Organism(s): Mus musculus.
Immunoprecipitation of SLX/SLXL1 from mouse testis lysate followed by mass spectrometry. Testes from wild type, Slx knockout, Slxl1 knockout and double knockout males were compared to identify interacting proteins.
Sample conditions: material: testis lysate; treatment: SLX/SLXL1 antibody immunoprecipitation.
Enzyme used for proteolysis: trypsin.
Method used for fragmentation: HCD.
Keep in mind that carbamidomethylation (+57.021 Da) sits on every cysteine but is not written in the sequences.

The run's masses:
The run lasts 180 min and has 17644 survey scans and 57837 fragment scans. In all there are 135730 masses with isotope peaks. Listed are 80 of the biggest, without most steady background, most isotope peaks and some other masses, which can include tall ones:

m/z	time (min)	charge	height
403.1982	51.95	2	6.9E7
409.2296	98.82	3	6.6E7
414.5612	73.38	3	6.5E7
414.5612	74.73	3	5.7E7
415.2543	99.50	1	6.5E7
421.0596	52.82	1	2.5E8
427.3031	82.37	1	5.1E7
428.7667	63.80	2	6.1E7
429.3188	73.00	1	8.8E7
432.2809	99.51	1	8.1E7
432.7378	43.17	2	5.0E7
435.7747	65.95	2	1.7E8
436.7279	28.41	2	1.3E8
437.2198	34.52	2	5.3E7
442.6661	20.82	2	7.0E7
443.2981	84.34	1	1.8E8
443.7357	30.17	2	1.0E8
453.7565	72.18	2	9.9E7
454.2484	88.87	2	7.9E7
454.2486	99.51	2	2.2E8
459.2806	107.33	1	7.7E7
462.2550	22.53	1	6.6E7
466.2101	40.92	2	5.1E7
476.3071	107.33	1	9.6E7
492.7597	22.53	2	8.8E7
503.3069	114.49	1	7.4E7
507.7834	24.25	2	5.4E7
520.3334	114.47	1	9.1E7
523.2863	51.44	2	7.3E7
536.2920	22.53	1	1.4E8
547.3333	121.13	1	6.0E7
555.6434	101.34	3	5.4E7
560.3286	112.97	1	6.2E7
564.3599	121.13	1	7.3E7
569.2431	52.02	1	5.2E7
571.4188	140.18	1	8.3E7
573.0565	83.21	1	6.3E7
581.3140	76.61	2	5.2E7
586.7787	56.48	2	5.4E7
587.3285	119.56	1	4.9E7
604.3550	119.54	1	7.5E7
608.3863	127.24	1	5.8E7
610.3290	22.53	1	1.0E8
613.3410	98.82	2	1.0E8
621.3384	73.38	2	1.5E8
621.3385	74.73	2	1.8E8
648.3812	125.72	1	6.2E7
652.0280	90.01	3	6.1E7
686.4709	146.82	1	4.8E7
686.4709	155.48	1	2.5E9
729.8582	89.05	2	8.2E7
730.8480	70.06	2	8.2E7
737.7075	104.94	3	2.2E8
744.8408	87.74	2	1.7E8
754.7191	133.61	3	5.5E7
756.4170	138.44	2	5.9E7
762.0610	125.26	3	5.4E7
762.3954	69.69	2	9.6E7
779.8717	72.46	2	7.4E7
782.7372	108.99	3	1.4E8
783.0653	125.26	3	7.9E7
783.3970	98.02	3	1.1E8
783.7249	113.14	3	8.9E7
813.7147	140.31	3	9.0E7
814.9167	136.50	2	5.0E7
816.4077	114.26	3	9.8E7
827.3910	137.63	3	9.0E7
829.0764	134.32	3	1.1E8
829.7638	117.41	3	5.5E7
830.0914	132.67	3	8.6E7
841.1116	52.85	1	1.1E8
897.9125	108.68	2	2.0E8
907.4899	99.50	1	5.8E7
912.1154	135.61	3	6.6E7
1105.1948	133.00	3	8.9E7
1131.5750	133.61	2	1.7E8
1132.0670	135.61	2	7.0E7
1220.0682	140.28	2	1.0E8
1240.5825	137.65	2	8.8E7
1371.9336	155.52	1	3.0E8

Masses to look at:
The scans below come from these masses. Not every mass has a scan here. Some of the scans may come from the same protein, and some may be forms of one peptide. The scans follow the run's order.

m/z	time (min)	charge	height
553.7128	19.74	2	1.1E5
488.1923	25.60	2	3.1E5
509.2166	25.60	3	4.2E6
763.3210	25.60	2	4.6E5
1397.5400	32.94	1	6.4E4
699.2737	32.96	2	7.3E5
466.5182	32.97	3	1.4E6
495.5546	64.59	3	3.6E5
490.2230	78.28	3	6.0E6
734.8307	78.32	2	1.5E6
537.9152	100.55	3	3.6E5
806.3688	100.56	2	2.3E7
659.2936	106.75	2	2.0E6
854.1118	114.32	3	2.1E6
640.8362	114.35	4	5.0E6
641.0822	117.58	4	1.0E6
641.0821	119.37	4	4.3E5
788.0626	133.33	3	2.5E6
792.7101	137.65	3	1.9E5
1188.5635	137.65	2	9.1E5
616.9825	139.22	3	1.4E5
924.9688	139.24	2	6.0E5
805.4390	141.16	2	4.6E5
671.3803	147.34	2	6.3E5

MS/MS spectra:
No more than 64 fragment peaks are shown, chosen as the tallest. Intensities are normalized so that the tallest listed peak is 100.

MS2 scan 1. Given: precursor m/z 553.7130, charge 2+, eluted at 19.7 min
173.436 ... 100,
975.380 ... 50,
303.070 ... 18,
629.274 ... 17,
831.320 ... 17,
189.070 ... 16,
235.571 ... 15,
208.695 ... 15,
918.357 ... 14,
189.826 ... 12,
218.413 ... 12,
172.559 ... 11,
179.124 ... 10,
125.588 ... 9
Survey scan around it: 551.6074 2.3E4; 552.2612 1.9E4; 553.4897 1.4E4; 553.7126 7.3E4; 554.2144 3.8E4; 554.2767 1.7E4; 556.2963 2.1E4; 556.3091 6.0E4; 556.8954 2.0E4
Top hit: MGSSDDDHSR, probability 90%
From: Tudor domain-containing protein 6 (Tdrd6, P61407)
Peak identities: b2 (189.070); y7 (831.320); y8 (918.357); y9 (975.380)

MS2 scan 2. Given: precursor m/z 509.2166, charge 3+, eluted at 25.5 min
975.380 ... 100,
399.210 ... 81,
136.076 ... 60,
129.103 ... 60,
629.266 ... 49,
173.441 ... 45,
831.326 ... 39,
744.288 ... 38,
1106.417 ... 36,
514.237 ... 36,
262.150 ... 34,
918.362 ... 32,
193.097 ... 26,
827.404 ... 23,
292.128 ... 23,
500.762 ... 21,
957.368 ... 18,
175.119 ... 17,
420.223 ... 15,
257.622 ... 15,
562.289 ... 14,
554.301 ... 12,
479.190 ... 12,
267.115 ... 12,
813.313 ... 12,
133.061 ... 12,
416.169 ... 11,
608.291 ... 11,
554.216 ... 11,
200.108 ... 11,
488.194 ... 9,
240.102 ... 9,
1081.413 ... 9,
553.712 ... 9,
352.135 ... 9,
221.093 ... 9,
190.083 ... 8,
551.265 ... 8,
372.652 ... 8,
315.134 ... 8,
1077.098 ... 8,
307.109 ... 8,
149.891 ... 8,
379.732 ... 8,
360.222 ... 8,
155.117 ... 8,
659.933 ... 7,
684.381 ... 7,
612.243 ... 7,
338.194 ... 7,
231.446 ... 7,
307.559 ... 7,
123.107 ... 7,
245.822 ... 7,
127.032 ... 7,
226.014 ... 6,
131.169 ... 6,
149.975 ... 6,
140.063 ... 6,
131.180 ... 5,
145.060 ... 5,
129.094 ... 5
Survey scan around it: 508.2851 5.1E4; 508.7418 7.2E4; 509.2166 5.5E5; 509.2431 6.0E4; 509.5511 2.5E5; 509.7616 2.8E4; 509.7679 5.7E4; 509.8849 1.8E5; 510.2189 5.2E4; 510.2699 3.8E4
Against scan 1, this peptide measures about 419.22 Da heavier. Shared peaks include scan 1's y7, y8 and y9. Moved by the same mass: that scan's b2 to 608.291 (b6 here).
Top hit: KAGYMGSSDDDHSR, probability 99%
From: Tudor domain-containing protein 6 (Tdrd6, P61407)
Peak identities: imm Y (136.076); int. GS (145.060); y1 (175.119); int. GY-28 (193.097); y3^2 (200.108); int. GY (221.093); y4^2 (257.622); y2 (262.150); int. AGY (292.128); y5^2 (315.134); int. GYM (352.135); y6^2 (372.652); y3 (399.210); y7^2 (416.169); b4 (420.223); y9-18^2 (479.190); y9^2 (488.194); y4 (514.237); b5 (551.265); y10^2 (553.712); y10^2 13C (554.216); b6 (608.291); y5-17 (612.243); y5 (629.266); y6 (744.288); y7-18 (813.313); y7 (831.326); y8 (918.362); y9-18 (957.368); y9 (975.380); y10 (1106.417)

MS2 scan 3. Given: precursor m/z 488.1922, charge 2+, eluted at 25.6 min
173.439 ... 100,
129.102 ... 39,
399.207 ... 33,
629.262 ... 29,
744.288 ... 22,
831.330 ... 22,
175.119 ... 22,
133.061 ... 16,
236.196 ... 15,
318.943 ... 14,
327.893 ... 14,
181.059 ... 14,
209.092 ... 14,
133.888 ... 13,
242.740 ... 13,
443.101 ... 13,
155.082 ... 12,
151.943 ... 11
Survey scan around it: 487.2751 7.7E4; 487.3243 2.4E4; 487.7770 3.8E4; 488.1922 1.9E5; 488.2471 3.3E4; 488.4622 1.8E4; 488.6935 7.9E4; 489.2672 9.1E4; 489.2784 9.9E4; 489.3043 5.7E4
Compared with scan 2, the neutral mass is about 550.26 Da lighter. The two peak together, so the shorter may have broken off the longer in the ion source. Shared peaks include that scan's y1, y3, y5, y6 and y7.
Top hit: GSSDDDHSR, probability 99%
From: Tudor domain-containing protein 6 (Tdrd6, P61407)
Peak identities: y1 (175.119); y3 (399.207); y5 (629.262); y6 (744.288); y7 (831.330)

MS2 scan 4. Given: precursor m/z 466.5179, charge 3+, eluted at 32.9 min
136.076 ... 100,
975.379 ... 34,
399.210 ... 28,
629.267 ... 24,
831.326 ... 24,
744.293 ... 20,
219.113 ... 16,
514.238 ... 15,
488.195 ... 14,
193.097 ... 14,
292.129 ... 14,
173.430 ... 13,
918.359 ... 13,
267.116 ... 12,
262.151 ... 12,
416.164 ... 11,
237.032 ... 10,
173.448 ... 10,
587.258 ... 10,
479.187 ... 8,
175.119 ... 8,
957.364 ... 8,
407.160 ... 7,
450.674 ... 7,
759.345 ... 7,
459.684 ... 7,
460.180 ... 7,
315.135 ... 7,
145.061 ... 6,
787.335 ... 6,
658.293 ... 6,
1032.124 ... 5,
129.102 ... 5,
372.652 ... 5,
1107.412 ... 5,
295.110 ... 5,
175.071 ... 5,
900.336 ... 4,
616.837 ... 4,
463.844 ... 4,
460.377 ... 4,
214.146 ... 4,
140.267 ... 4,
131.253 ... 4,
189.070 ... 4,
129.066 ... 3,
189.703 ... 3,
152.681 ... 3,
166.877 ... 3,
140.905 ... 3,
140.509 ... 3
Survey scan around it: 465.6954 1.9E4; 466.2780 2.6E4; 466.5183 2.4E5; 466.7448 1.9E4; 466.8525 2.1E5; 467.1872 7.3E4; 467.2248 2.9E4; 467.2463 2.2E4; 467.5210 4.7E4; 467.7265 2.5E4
Against scan 2, the neutral mass is about 128.10 Da lighter. The peaks in common include that scan's y5^2, y6, y6^2, y7, y7^2, y8, y9 and y9^2. Shifted by that mass: scan 2's b4 to 292.129 (b3 here).
Top hit: AGYMGSSDDDHSR, probability 99%
From: Tudor domain-containing protein 6 (Tdrd6, P61407)
Peak identities: b2 (129.066); imm Y (136.076); int. GS (145.061); int. SS (175.071); y1 (175.119); int. MG (189.070); y2 (262.151); int. YM-28 (267.116); b3 (292.129); int. YM (295.110); y5^2 (315.135); y6^2 (372.652); y3 (399.210); y7-18^2 (407.160); y7^2 (416.164); y8-18^2 (450.674); y8^2 (459.684); y9-18^2 (479.187); y9^2 (488.195); y4 (514.238); y5 (629.267); y6 (744.293); y7 (831.326); y8-18 (900.336); y8 (918.359); y9-18 (957.364); y9 (975.379)

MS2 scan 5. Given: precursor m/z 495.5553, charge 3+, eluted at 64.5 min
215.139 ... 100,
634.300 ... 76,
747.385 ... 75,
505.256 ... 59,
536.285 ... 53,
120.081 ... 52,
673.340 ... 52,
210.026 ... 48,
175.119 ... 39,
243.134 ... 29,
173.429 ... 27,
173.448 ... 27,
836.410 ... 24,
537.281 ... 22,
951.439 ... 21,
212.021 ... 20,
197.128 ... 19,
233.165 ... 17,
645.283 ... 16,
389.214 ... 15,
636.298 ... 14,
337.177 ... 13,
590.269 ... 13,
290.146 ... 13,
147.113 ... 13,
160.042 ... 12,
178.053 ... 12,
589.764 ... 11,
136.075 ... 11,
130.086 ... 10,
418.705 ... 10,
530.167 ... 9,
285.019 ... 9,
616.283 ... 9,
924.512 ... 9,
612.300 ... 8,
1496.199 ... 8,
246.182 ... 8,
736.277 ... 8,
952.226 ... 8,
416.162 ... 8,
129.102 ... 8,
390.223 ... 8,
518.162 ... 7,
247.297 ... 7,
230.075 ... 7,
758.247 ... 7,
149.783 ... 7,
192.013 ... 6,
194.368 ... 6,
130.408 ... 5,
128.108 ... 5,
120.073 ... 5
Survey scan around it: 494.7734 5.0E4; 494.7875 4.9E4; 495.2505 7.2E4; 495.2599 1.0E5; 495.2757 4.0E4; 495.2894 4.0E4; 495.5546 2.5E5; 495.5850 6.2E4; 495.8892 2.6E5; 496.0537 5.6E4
Top hit: LEGSM[+15.9949]DYHFVDR, probability 99%
From: Tudor domain-containing protein 6 (Tdrd6, P61407)
Peak identities: imm F (120.081); imm Y (136.075); y1 (175.119); a2 (215.139); b2 (243.134); y2 (290.146); y5^2 (337.177); y3 (389.214); y6^2 (418.705); y4 (536.285); y5 (673.340); y6 (836.410); y7 (951.439)

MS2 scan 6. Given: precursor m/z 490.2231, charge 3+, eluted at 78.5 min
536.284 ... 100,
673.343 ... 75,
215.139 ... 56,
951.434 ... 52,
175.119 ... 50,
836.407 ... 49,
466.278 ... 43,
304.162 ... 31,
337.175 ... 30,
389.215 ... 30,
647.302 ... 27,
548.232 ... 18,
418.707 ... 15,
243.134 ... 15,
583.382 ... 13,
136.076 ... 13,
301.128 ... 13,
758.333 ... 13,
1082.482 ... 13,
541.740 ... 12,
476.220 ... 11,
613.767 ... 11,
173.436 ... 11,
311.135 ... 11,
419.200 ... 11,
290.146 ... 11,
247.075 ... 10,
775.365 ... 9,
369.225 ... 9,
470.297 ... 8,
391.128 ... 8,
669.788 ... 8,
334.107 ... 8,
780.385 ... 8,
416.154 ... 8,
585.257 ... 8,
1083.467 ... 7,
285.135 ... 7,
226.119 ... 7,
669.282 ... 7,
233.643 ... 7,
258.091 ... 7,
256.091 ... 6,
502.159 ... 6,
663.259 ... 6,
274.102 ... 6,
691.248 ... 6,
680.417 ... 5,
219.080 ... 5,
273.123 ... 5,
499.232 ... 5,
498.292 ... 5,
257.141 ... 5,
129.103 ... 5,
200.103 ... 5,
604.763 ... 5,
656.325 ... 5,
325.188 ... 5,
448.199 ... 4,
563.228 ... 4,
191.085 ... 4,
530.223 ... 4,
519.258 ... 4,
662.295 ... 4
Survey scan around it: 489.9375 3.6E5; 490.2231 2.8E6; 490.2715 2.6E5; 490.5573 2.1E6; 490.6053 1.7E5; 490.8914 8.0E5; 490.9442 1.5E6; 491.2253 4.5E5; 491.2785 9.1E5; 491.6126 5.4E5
Compared with scan 5, the neutral mass is about 16.00 Da lighter. The peaks in common include that scan's y2, y3, y4, y5, y5^2, y6, y6^2 and y7.
Top hit: LEGSMDYHFVDR, probability 99%
From: Tudor domain-containing protein 6 (Tdrd6, P61407)
Peak identities: imm Y (136.076); y1 (175.119); int. SM-28 (191.085); a2 (215.139); int. SM (219.080); b2 (243.134); int. MD (247.075); int. EGS-18 (256.091); int. HF-28 (257.141); y2-17 (273.123); int. EGS (274.102); int. HF (285.135); y2 (290.146); int. YH (301.128); int. SMD (334.107); y5^2 (337.175); y3 (389.215); int. GSMD (391.128); int. DYH (416.154); y6^2 (418.707); int. YHF (448.199); y7^2 (476.220); int. HFVD (499.232); y4-17 (519.258); y4 (536.284); y8^2 (541.740); int. DYHF (563.228); y9^2 (585.257); y10-18^2 (604.763); y10^2 (613.767); y11-18^2 (669.282); y11-18^2 13C (669.788); y5 (673.343); y6 (836.407); y7 (951.434); y8 (1082.482)

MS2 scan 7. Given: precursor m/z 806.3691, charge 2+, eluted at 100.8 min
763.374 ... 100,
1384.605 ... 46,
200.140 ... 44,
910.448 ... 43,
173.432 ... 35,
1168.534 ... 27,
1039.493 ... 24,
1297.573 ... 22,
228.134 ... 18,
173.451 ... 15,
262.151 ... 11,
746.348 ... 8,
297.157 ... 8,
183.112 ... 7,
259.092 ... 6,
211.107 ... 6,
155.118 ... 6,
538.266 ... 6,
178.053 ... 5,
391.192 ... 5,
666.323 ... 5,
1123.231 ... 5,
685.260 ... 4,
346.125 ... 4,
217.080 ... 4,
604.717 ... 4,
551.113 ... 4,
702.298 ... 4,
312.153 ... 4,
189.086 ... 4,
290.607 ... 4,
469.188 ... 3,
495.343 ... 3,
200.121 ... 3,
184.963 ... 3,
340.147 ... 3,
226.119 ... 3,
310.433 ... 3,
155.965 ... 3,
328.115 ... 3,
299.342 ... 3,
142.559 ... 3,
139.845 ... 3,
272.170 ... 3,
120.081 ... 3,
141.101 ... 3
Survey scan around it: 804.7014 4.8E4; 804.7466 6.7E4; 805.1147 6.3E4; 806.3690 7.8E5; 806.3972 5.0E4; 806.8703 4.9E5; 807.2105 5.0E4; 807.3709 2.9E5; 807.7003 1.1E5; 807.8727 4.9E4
Top hit: NLSEEEFPQFESR, probability 99%
From: Tudor domain-containing protein 6 (Tdrd6, P61407)
Peak identities: imm F (120.081); int. SE-28 (189.086); a2 (200.140); b2-17 (211.107); int. SE (217.080); int. PQ (226.119); b2 (228.134); int. EE (259.092); y2 (262.151); b3-18 (297.157); int. SEE-18 (328.115); int. SEE (346.125); y3 (391.192); y4 (538.266); y5 (666.323); b6-17 (685.260); b6 (702.298); y6-17 (746.348); y6 (763.374); y7 (910.448); y8 (1039.493); y9 (1168.534); y10 (1297.573); y11 (1384.605)

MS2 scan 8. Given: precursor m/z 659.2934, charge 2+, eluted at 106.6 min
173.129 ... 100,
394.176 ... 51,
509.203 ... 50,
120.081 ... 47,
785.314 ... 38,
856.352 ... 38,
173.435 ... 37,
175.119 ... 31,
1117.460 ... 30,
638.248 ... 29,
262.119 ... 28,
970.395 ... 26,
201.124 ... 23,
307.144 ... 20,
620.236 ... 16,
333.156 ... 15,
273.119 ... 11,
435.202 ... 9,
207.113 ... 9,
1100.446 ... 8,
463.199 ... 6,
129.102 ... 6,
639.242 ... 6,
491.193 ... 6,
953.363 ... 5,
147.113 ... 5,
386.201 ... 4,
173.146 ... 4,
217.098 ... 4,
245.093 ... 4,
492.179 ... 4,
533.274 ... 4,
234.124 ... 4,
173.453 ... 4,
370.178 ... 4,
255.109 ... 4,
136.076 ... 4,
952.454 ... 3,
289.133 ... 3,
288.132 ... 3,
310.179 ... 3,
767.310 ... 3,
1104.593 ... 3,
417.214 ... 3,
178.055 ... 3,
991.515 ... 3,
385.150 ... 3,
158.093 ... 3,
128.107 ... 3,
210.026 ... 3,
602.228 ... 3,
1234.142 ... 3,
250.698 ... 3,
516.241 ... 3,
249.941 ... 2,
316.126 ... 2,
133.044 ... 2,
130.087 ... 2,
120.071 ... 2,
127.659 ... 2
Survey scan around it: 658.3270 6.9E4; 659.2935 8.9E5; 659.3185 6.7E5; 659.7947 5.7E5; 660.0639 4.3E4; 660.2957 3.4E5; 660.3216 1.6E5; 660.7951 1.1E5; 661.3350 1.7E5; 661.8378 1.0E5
Top hit: SIFNAFEN[+0.9840]SCK, probability 99%
From: Tudor domain-containing protein 6 (Tdrd6, P61407)
Peak identities: imm F (120.081); y1-18 (129.102); y1-17 (130.087); imm C(cam) (133.044); y1 (147.113); a2 (173.129); b2 (201.124); int. FN-28 (234.124); int. FN (262.119); y2-18 (289.133); y2 (307.144); int. FNA (333.156); y3 (394.176); y4-18 (491.193); y4-17 (492.179); y4 (509.203); b5-17 (516.241); b5 (533.274); y5-18 (620.236); y5 (638.248); y6-18 (767.310); y6 (785.314); y7 (856.352); y8-17 (953.363); y8 (970.395); y9-17 (1100.446); y9 (1117.460)

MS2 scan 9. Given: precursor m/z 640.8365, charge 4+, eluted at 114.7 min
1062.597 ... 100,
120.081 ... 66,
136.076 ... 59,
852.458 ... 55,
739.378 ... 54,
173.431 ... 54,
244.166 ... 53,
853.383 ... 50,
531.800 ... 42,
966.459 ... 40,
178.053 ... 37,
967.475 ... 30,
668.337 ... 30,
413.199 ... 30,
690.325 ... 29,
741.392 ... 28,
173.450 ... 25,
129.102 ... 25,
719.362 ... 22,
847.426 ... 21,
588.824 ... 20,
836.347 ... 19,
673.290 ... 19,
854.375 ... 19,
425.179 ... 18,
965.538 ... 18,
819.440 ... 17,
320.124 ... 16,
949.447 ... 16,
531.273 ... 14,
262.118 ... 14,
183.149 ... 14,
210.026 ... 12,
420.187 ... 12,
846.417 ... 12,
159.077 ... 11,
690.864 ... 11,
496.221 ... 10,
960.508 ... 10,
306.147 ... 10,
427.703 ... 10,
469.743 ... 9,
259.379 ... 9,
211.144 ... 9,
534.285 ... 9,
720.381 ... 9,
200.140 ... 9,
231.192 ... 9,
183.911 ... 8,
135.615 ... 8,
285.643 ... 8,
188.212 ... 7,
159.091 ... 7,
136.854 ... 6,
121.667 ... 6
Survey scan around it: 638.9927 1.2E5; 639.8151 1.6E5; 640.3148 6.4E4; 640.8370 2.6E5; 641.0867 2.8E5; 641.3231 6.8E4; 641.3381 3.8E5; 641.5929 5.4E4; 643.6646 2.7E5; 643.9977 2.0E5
Top hit: AKFDNNYLITGFNPILAHASEPK, probability 99%
From: Tudor domain-containing protein 6 (Tdrd6, P61407)
Peak identities: imm F (120.081); y1-18 (129.102); imm Y (136.076); int. TG (159.077); int. PI-28 (183.149); b2 (200.140); int. PI (211.144); y2 (244.166); int. FN (262.118); int. TGF (306.147); int. TGFN (420.187); int. HASE (425.179); y5 (531.273); y10^2 (531.800); y11^2 (588.824); y6 (668.337); b6-17 (673.290); b6 (690.325); y13^2 (690.864); y7 (739.378); y14^2 (741.392); b15-17^2 (846.417); y8 (852.458); b7 (853.383); b8-17 (949.447); y9 (965.538); b8 (966.459); y10 (1062.597)

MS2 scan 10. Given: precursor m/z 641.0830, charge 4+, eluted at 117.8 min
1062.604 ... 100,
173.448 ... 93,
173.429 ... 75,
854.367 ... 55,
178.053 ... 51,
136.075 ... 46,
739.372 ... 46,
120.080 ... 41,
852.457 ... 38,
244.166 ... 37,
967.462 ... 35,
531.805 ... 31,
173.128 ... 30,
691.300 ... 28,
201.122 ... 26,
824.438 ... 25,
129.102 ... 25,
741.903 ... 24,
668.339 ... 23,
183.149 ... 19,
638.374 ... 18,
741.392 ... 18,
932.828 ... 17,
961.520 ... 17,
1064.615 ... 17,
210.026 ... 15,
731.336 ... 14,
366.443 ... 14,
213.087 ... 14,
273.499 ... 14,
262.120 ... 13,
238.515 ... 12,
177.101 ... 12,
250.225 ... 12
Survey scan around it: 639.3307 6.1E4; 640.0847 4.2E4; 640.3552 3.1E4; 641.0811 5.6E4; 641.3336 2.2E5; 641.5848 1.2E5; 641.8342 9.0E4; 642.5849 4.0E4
Top hit: AKFDNN[+0.9840]YLITGFNPILAHASEPK, probability 40% or AKFDN[+0.9840]NYLITGFNPILAHASEPK, probability 40%
From: Tudor domain-containing protein 6 (Tdrd6, P61407), if the peptide is right
Peak identities, taking the likeliest candidate: imm F (120.080); y1-18 (129.102); imm Y (136.075); y2 (244.166); int. FN (262.120); y10^2 (531.805); y6 (668.339); b6 (691.300); y7 (739.372); y14^2 (741.392); y8 (852.457); b7 (854.367); b8 (967.462); y10 (1062.604)

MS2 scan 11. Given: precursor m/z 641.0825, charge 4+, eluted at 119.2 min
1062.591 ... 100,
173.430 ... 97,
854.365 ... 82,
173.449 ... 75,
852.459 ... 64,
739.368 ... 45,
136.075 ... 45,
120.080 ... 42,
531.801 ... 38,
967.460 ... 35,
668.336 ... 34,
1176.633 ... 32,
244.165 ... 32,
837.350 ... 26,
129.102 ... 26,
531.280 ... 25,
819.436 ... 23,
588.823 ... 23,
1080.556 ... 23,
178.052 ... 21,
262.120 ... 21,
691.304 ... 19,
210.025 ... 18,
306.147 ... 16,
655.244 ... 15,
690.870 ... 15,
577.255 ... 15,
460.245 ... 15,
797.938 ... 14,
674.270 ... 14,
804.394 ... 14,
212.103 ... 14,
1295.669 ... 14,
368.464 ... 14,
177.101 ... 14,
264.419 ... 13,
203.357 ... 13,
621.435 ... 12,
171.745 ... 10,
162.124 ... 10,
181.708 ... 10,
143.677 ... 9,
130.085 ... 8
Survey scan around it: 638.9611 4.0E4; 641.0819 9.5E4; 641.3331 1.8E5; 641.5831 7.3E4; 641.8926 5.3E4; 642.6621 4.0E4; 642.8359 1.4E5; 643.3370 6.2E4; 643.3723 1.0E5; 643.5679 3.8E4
Compared with scan 9, this peptide measures about 0.98 Da heavier. Shared peaks include scan 9's y5, y6, y7, y8, y10, y10^2, y11^2 and y13^2. Shifted by that mass: that scan's b6 to 691.304, b7 to 854.365, b8 to 967.460.
Top hit: AKFDN[+0.9840]NYLITGFNPILAHASEPK, probability 80% or AKFDNN[+0.9840]YLITGFNPILAHASEPK, probability 10%
From: Tudor domain-containing protein 6 (Tdrd6, P61407)
Peak identities, taking the likeliest candidate: imm F (120.080); y1-18 (129.102); y1-17 (130.085); imm Y (136.075); int. NP (212.103); y2 (244.165); int. FN (262.120); int. TGF (306.147); y4 (460.245); y5 (531.280); y10^2 (531.801); b5 (577.255); y11^2 (588.823); y6 (668.336); b6-17 (674.270); y13^2 (690.870); b6 (691.304); y7 (739.368); y15^2 (797.938); b7-17 (837.350); y8 (852.459); b7 (854.365); b8 (967.460); y10 (1062.591); b9 (1080.556); y11 (1176.633)

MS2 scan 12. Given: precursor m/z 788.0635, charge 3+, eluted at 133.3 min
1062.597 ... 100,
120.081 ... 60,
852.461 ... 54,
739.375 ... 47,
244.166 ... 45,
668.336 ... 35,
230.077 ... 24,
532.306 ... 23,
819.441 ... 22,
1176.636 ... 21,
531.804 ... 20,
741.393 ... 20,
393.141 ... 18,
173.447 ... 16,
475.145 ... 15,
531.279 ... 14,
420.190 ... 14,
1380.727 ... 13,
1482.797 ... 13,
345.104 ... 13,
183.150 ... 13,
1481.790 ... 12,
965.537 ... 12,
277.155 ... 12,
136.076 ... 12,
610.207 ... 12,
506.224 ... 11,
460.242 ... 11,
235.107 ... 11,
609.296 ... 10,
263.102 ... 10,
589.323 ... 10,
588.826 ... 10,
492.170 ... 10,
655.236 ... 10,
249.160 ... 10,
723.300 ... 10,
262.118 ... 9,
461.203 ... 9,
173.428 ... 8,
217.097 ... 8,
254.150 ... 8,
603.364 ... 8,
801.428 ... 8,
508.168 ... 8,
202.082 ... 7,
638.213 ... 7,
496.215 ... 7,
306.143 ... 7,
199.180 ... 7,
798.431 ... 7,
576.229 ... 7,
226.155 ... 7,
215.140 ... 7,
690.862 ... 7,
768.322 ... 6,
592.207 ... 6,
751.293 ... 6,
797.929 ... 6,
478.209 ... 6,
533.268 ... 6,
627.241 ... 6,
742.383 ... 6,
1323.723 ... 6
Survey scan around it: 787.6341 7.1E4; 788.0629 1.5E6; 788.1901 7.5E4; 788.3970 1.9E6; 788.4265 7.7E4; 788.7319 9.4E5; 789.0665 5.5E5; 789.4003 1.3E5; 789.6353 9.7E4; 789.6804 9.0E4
Relative to scan 9, this peptide measures about 198.15 Da lighter. The peaks in common include that scan's y7, y8, y9, y10, y10^2, y11^2, y13^2 and y14^2. Moved by the same mass: scan 9's b6 to 492.170 (b4 here), b7 to 655.236 (b5 here), b8 to 768.322 (b6 here).
Top hit: FDN[+0.9840]NYLITGFNPILAHASEPK, probability 60% or FDNN[+0.9840]YLITGFNPILAHASEPK, probability 35%
From: Tudor domain-containing protein 6 (Tdrd6, P61407)
Peak identities, taking the likeliest candidate: imm F (120.081); imm Y (136.076); int. N[+0.9840]N-28 (202.082); int. IT (215.140); y2-18 (226.155); int. N[+0.9840]N (230.077); a2 (235.107); y2 (244.166); int. YL-28 (249.160); int. FN (262.118); b2 (263.102); int. YL (277.155); int. TGF (306.143); int. DN[+0.9840]N (345.104); int. N[+0.9840]NY (393.141); int. TGFN (420.190); y4 (460.242); b4-17 (475.145); b4 (492.170); int. N[+0.9840]NYL (506.224); int. DN[+0.9840]NY (508.168); y5 (531.279); y10^2 (531.804); y10^2 13C (532.306); y11^2 (588.826); y11^2 13C (589.323); int. PILAHA (603.364); a5 (627.241); b5-17 (638.213); b5 (655.236); y6 (668.336); y13^2 (690.862); y7 (739.375); y14^2 (741.393); b6-17 (751.293); b6 (768.322); y15^2 (797.929); y15^2 13C (798.431); y8 (852.461); y9 (965.537); y10 (1062.597); y11 (1176.636); y12 (1323.723); y13 (1380.727); y14 (1481.790); y14 13C (1482.797)

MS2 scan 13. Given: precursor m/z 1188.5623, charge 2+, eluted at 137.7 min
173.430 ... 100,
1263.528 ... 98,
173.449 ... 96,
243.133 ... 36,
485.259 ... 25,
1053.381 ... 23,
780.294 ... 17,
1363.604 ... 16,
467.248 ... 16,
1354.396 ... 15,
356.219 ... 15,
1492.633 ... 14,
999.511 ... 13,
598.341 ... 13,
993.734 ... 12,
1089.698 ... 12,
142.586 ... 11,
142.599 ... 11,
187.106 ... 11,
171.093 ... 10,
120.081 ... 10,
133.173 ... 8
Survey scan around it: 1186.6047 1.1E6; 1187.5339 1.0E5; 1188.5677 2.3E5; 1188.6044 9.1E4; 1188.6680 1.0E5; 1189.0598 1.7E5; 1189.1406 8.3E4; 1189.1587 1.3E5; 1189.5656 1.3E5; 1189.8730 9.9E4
Top hit: ELLELSSLEVPLSADNDDECK, probability 90%
From: Tudor domain-containing protein 6 (Tdrd6, P61407)
Peak identities: b2 (243.133); b3 (356.219); b4-18 (467.248); b4 (485.259); b5 (598.341); y6 (780.294); y9 (1053.381); y11 (1263.528)

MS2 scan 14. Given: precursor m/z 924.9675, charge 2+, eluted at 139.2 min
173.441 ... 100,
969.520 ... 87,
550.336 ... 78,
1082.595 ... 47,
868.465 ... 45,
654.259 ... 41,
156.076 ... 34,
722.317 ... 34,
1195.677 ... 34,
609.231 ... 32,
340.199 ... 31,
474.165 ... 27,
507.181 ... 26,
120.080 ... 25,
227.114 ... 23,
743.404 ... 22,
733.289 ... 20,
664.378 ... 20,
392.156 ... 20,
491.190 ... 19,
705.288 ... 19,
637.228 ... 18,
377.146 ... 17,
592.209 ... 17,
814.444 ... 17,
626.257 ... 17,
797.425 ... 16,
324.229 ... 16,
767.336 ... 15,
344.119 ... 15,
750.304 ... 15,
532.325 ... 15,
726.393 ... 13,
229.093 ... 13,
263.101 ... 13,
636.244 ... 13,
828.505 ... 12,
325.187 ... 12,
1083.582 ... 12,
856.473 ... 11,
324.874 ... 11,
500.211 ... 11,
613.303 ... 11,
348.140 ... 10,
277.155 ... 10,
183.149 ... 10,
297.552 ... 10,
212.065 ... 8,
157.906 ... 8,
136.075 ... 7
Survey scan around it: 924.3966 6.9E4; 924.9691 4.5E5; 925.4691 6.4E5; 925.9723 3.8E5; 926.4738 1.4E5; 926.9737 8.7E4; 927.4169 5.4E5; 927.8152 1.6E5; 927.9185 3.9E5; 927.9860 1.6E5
Top hit: FDNNYLITGFNPILAH, probability 99%
From: Tudor domain-containing protein 6 (Tdrd6, P61407)
Peak identities: imm F (120.080); imm Y (136.075); y1 (156.076); y2 (227.114); int. NN (229.093); b2 (263.101); int. YL (277.155); int. PIL (324.229); int. NPI (325.187); y3 (340.199); int. DNN (344.119); b3 (377.146); int. NNY (392.156); b4-17 (474.165); b4 (491.190); int. DNNY (507.181); y5 (550.336); a5 (626.257); b5-18 (636.244); b5-17 (637.228); b5 (654.259); y6 (664.378); b6-17 (750.304); b6 (767.336); y8 (868.465); y9 (969.520); y10 (1082.595); y11 (1195.677)

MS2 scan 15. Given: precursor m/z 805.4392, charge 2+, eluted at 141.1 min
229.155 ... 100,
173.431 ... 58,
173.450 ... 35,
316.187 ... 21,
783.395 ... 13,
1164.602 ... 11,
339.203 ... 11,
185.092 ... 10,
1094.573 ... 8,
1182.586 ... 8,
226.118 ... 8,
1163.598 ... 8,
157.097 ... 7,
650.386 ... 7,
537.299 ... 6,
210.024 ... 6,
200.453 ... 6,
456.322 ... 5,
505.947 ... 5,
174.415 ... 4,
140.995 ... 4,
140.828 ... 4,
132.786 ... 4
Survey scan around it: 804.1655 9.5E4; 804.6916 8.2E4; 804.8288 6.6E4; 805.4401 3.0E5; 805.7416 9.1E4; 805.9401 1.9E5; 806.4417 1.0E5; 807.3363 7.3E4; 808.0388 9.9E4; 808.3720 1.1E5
Top hit: LPTPQLSLEDSISPL, probability 90%
From: Tudor domain-containing protein 6 (Tdrd6, P61407)
Peak identities: int. SP-28 (157.097); int. SP (185.092); int. PQ (226.118); y2 (229.155); y3 (316.187); int. PQL (339.203); b5 (537.299); b6 (650.386); b10 (1094.573); b11-18 (1163.598); b11-18 13C (1164.602)

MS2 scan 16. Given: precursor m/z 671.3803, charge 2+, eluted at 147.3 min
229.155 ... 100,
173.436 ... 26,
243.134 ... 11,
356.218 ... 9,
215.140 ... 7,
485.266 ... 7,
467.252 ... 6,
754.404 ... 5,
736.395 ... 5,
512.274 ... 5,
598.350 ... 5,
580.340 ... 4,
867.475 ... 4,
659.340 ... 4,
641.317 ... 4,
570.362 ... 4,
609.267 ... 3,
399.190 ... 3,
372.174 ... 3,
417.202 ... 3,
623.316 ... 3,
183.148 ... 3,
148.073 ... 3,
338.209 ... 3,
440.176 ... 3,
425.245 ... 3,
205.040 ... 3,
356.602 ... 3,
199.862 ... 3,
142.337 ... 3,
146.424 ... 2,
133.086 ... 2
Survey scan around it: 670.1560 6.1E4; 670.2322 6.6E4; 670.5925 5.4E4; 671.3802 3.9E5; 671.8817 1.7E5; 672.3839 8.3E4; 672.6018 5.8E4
Compared with scan 13, this peptide measures about 1034.36 Da lighter. Shared peaks include scan 13's b2, b3, b4 and b5.
Top hit: ELLELSSLEVPL, probability 85%
From: Tudor domain-containing protein 6 (Tdrd6, P61407)
Peak identities: a2 (215.140); y2 (229.155); b2 (243.134); b3-18 (338.209); b3 (356.218); b4-18 (467.252); b4 (485.266); b5-18 (580.340); b5 (598.350); b7-18 (754.404); b8-18 (867.475)

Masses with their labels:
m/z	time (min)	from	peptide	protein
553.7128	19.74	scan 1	MGSSDDDHSR	Tdrd6
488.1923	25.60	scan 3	GSSDDDHSR	Tdrd6
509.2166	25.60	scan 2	KAGYMGSSDDDHSR	Tdrd6
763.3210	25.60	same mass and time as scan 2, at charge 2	KAGYMGSSDDDHSR	Tdrd6
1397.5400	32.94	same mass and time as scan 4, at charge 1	AGYMGSSDDDHSR	Tdrd6
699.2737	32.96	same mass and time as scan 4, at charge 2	AGYMGSSDDDHSR	Tdrd6
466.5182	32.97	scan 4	AGYMGSSDDDHSR	Tdrd6
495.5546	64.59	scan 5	LEGSM[+15.9949]DYHFVDR	Tdrd6
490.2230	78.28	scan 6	LEGSMDYHFVDR	Tdrd6
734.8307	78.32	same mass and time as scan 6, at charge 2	LEGSMDYHFVDR	Tdrd6
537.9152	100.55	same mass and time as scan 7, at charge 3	NLSEEEFPQFESR	Tdrd6
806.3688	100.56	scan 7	NLSEEEFPQFESR	Tdrd6
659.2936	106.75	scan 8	SIFNAFEN[+0.9840]SCK	Tdrd6
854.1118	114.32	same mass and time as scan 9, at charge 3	AKFDNNYLITGFNPILAHASEPK	Tdrd6
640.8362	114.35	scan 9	AKFDNNYLITGFNPILAHASEPK	Tdrd6
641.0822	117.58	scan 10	AKFDNN[+0.9840]YLITGFNPILAHASEPK (only a guess)	Tdrd6, if the peptide is right
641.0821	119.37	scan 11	AKFDN[+0.9840]NYLITGFNPILAHASEPK (site uncertain)	Tdrd6
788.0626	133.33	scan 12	FDN[+0.9840]NYLITGFNPILAHASEPK (site uncertain)	Tdrd6
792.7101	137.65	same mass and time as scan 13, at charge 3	ELLELSSLEVPLSADNDDECK	Tdrd6
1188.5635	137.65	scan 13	ELLELSSLEVPLSADNDDECK	Tdrd6
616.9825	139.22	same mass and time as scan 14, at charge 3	FDNNYLITGFNPILAH	Tdrd6
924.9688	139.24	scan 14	FDNNYLITGFNPILAH	Tdrd6
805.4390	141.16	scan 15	LPTPQLSLEDSISPL	Tdrd6
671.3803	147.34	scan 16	ELLELSSLEVPL	Tdrd6

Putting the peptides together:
- Scans 1, 2, 3, 4, 5, 6, 7, 8, 9, 11, 12, 13, 14, 15 and 16: 13 peptides of Tudor domain-containing protein 6 (Tdrd6, P61407). These scans cover residues 1777-1787, 1795-1850, 1913-1927, 1946-1959 and 1978-1990 of its 2134 residues. Scan 10 may belong here too.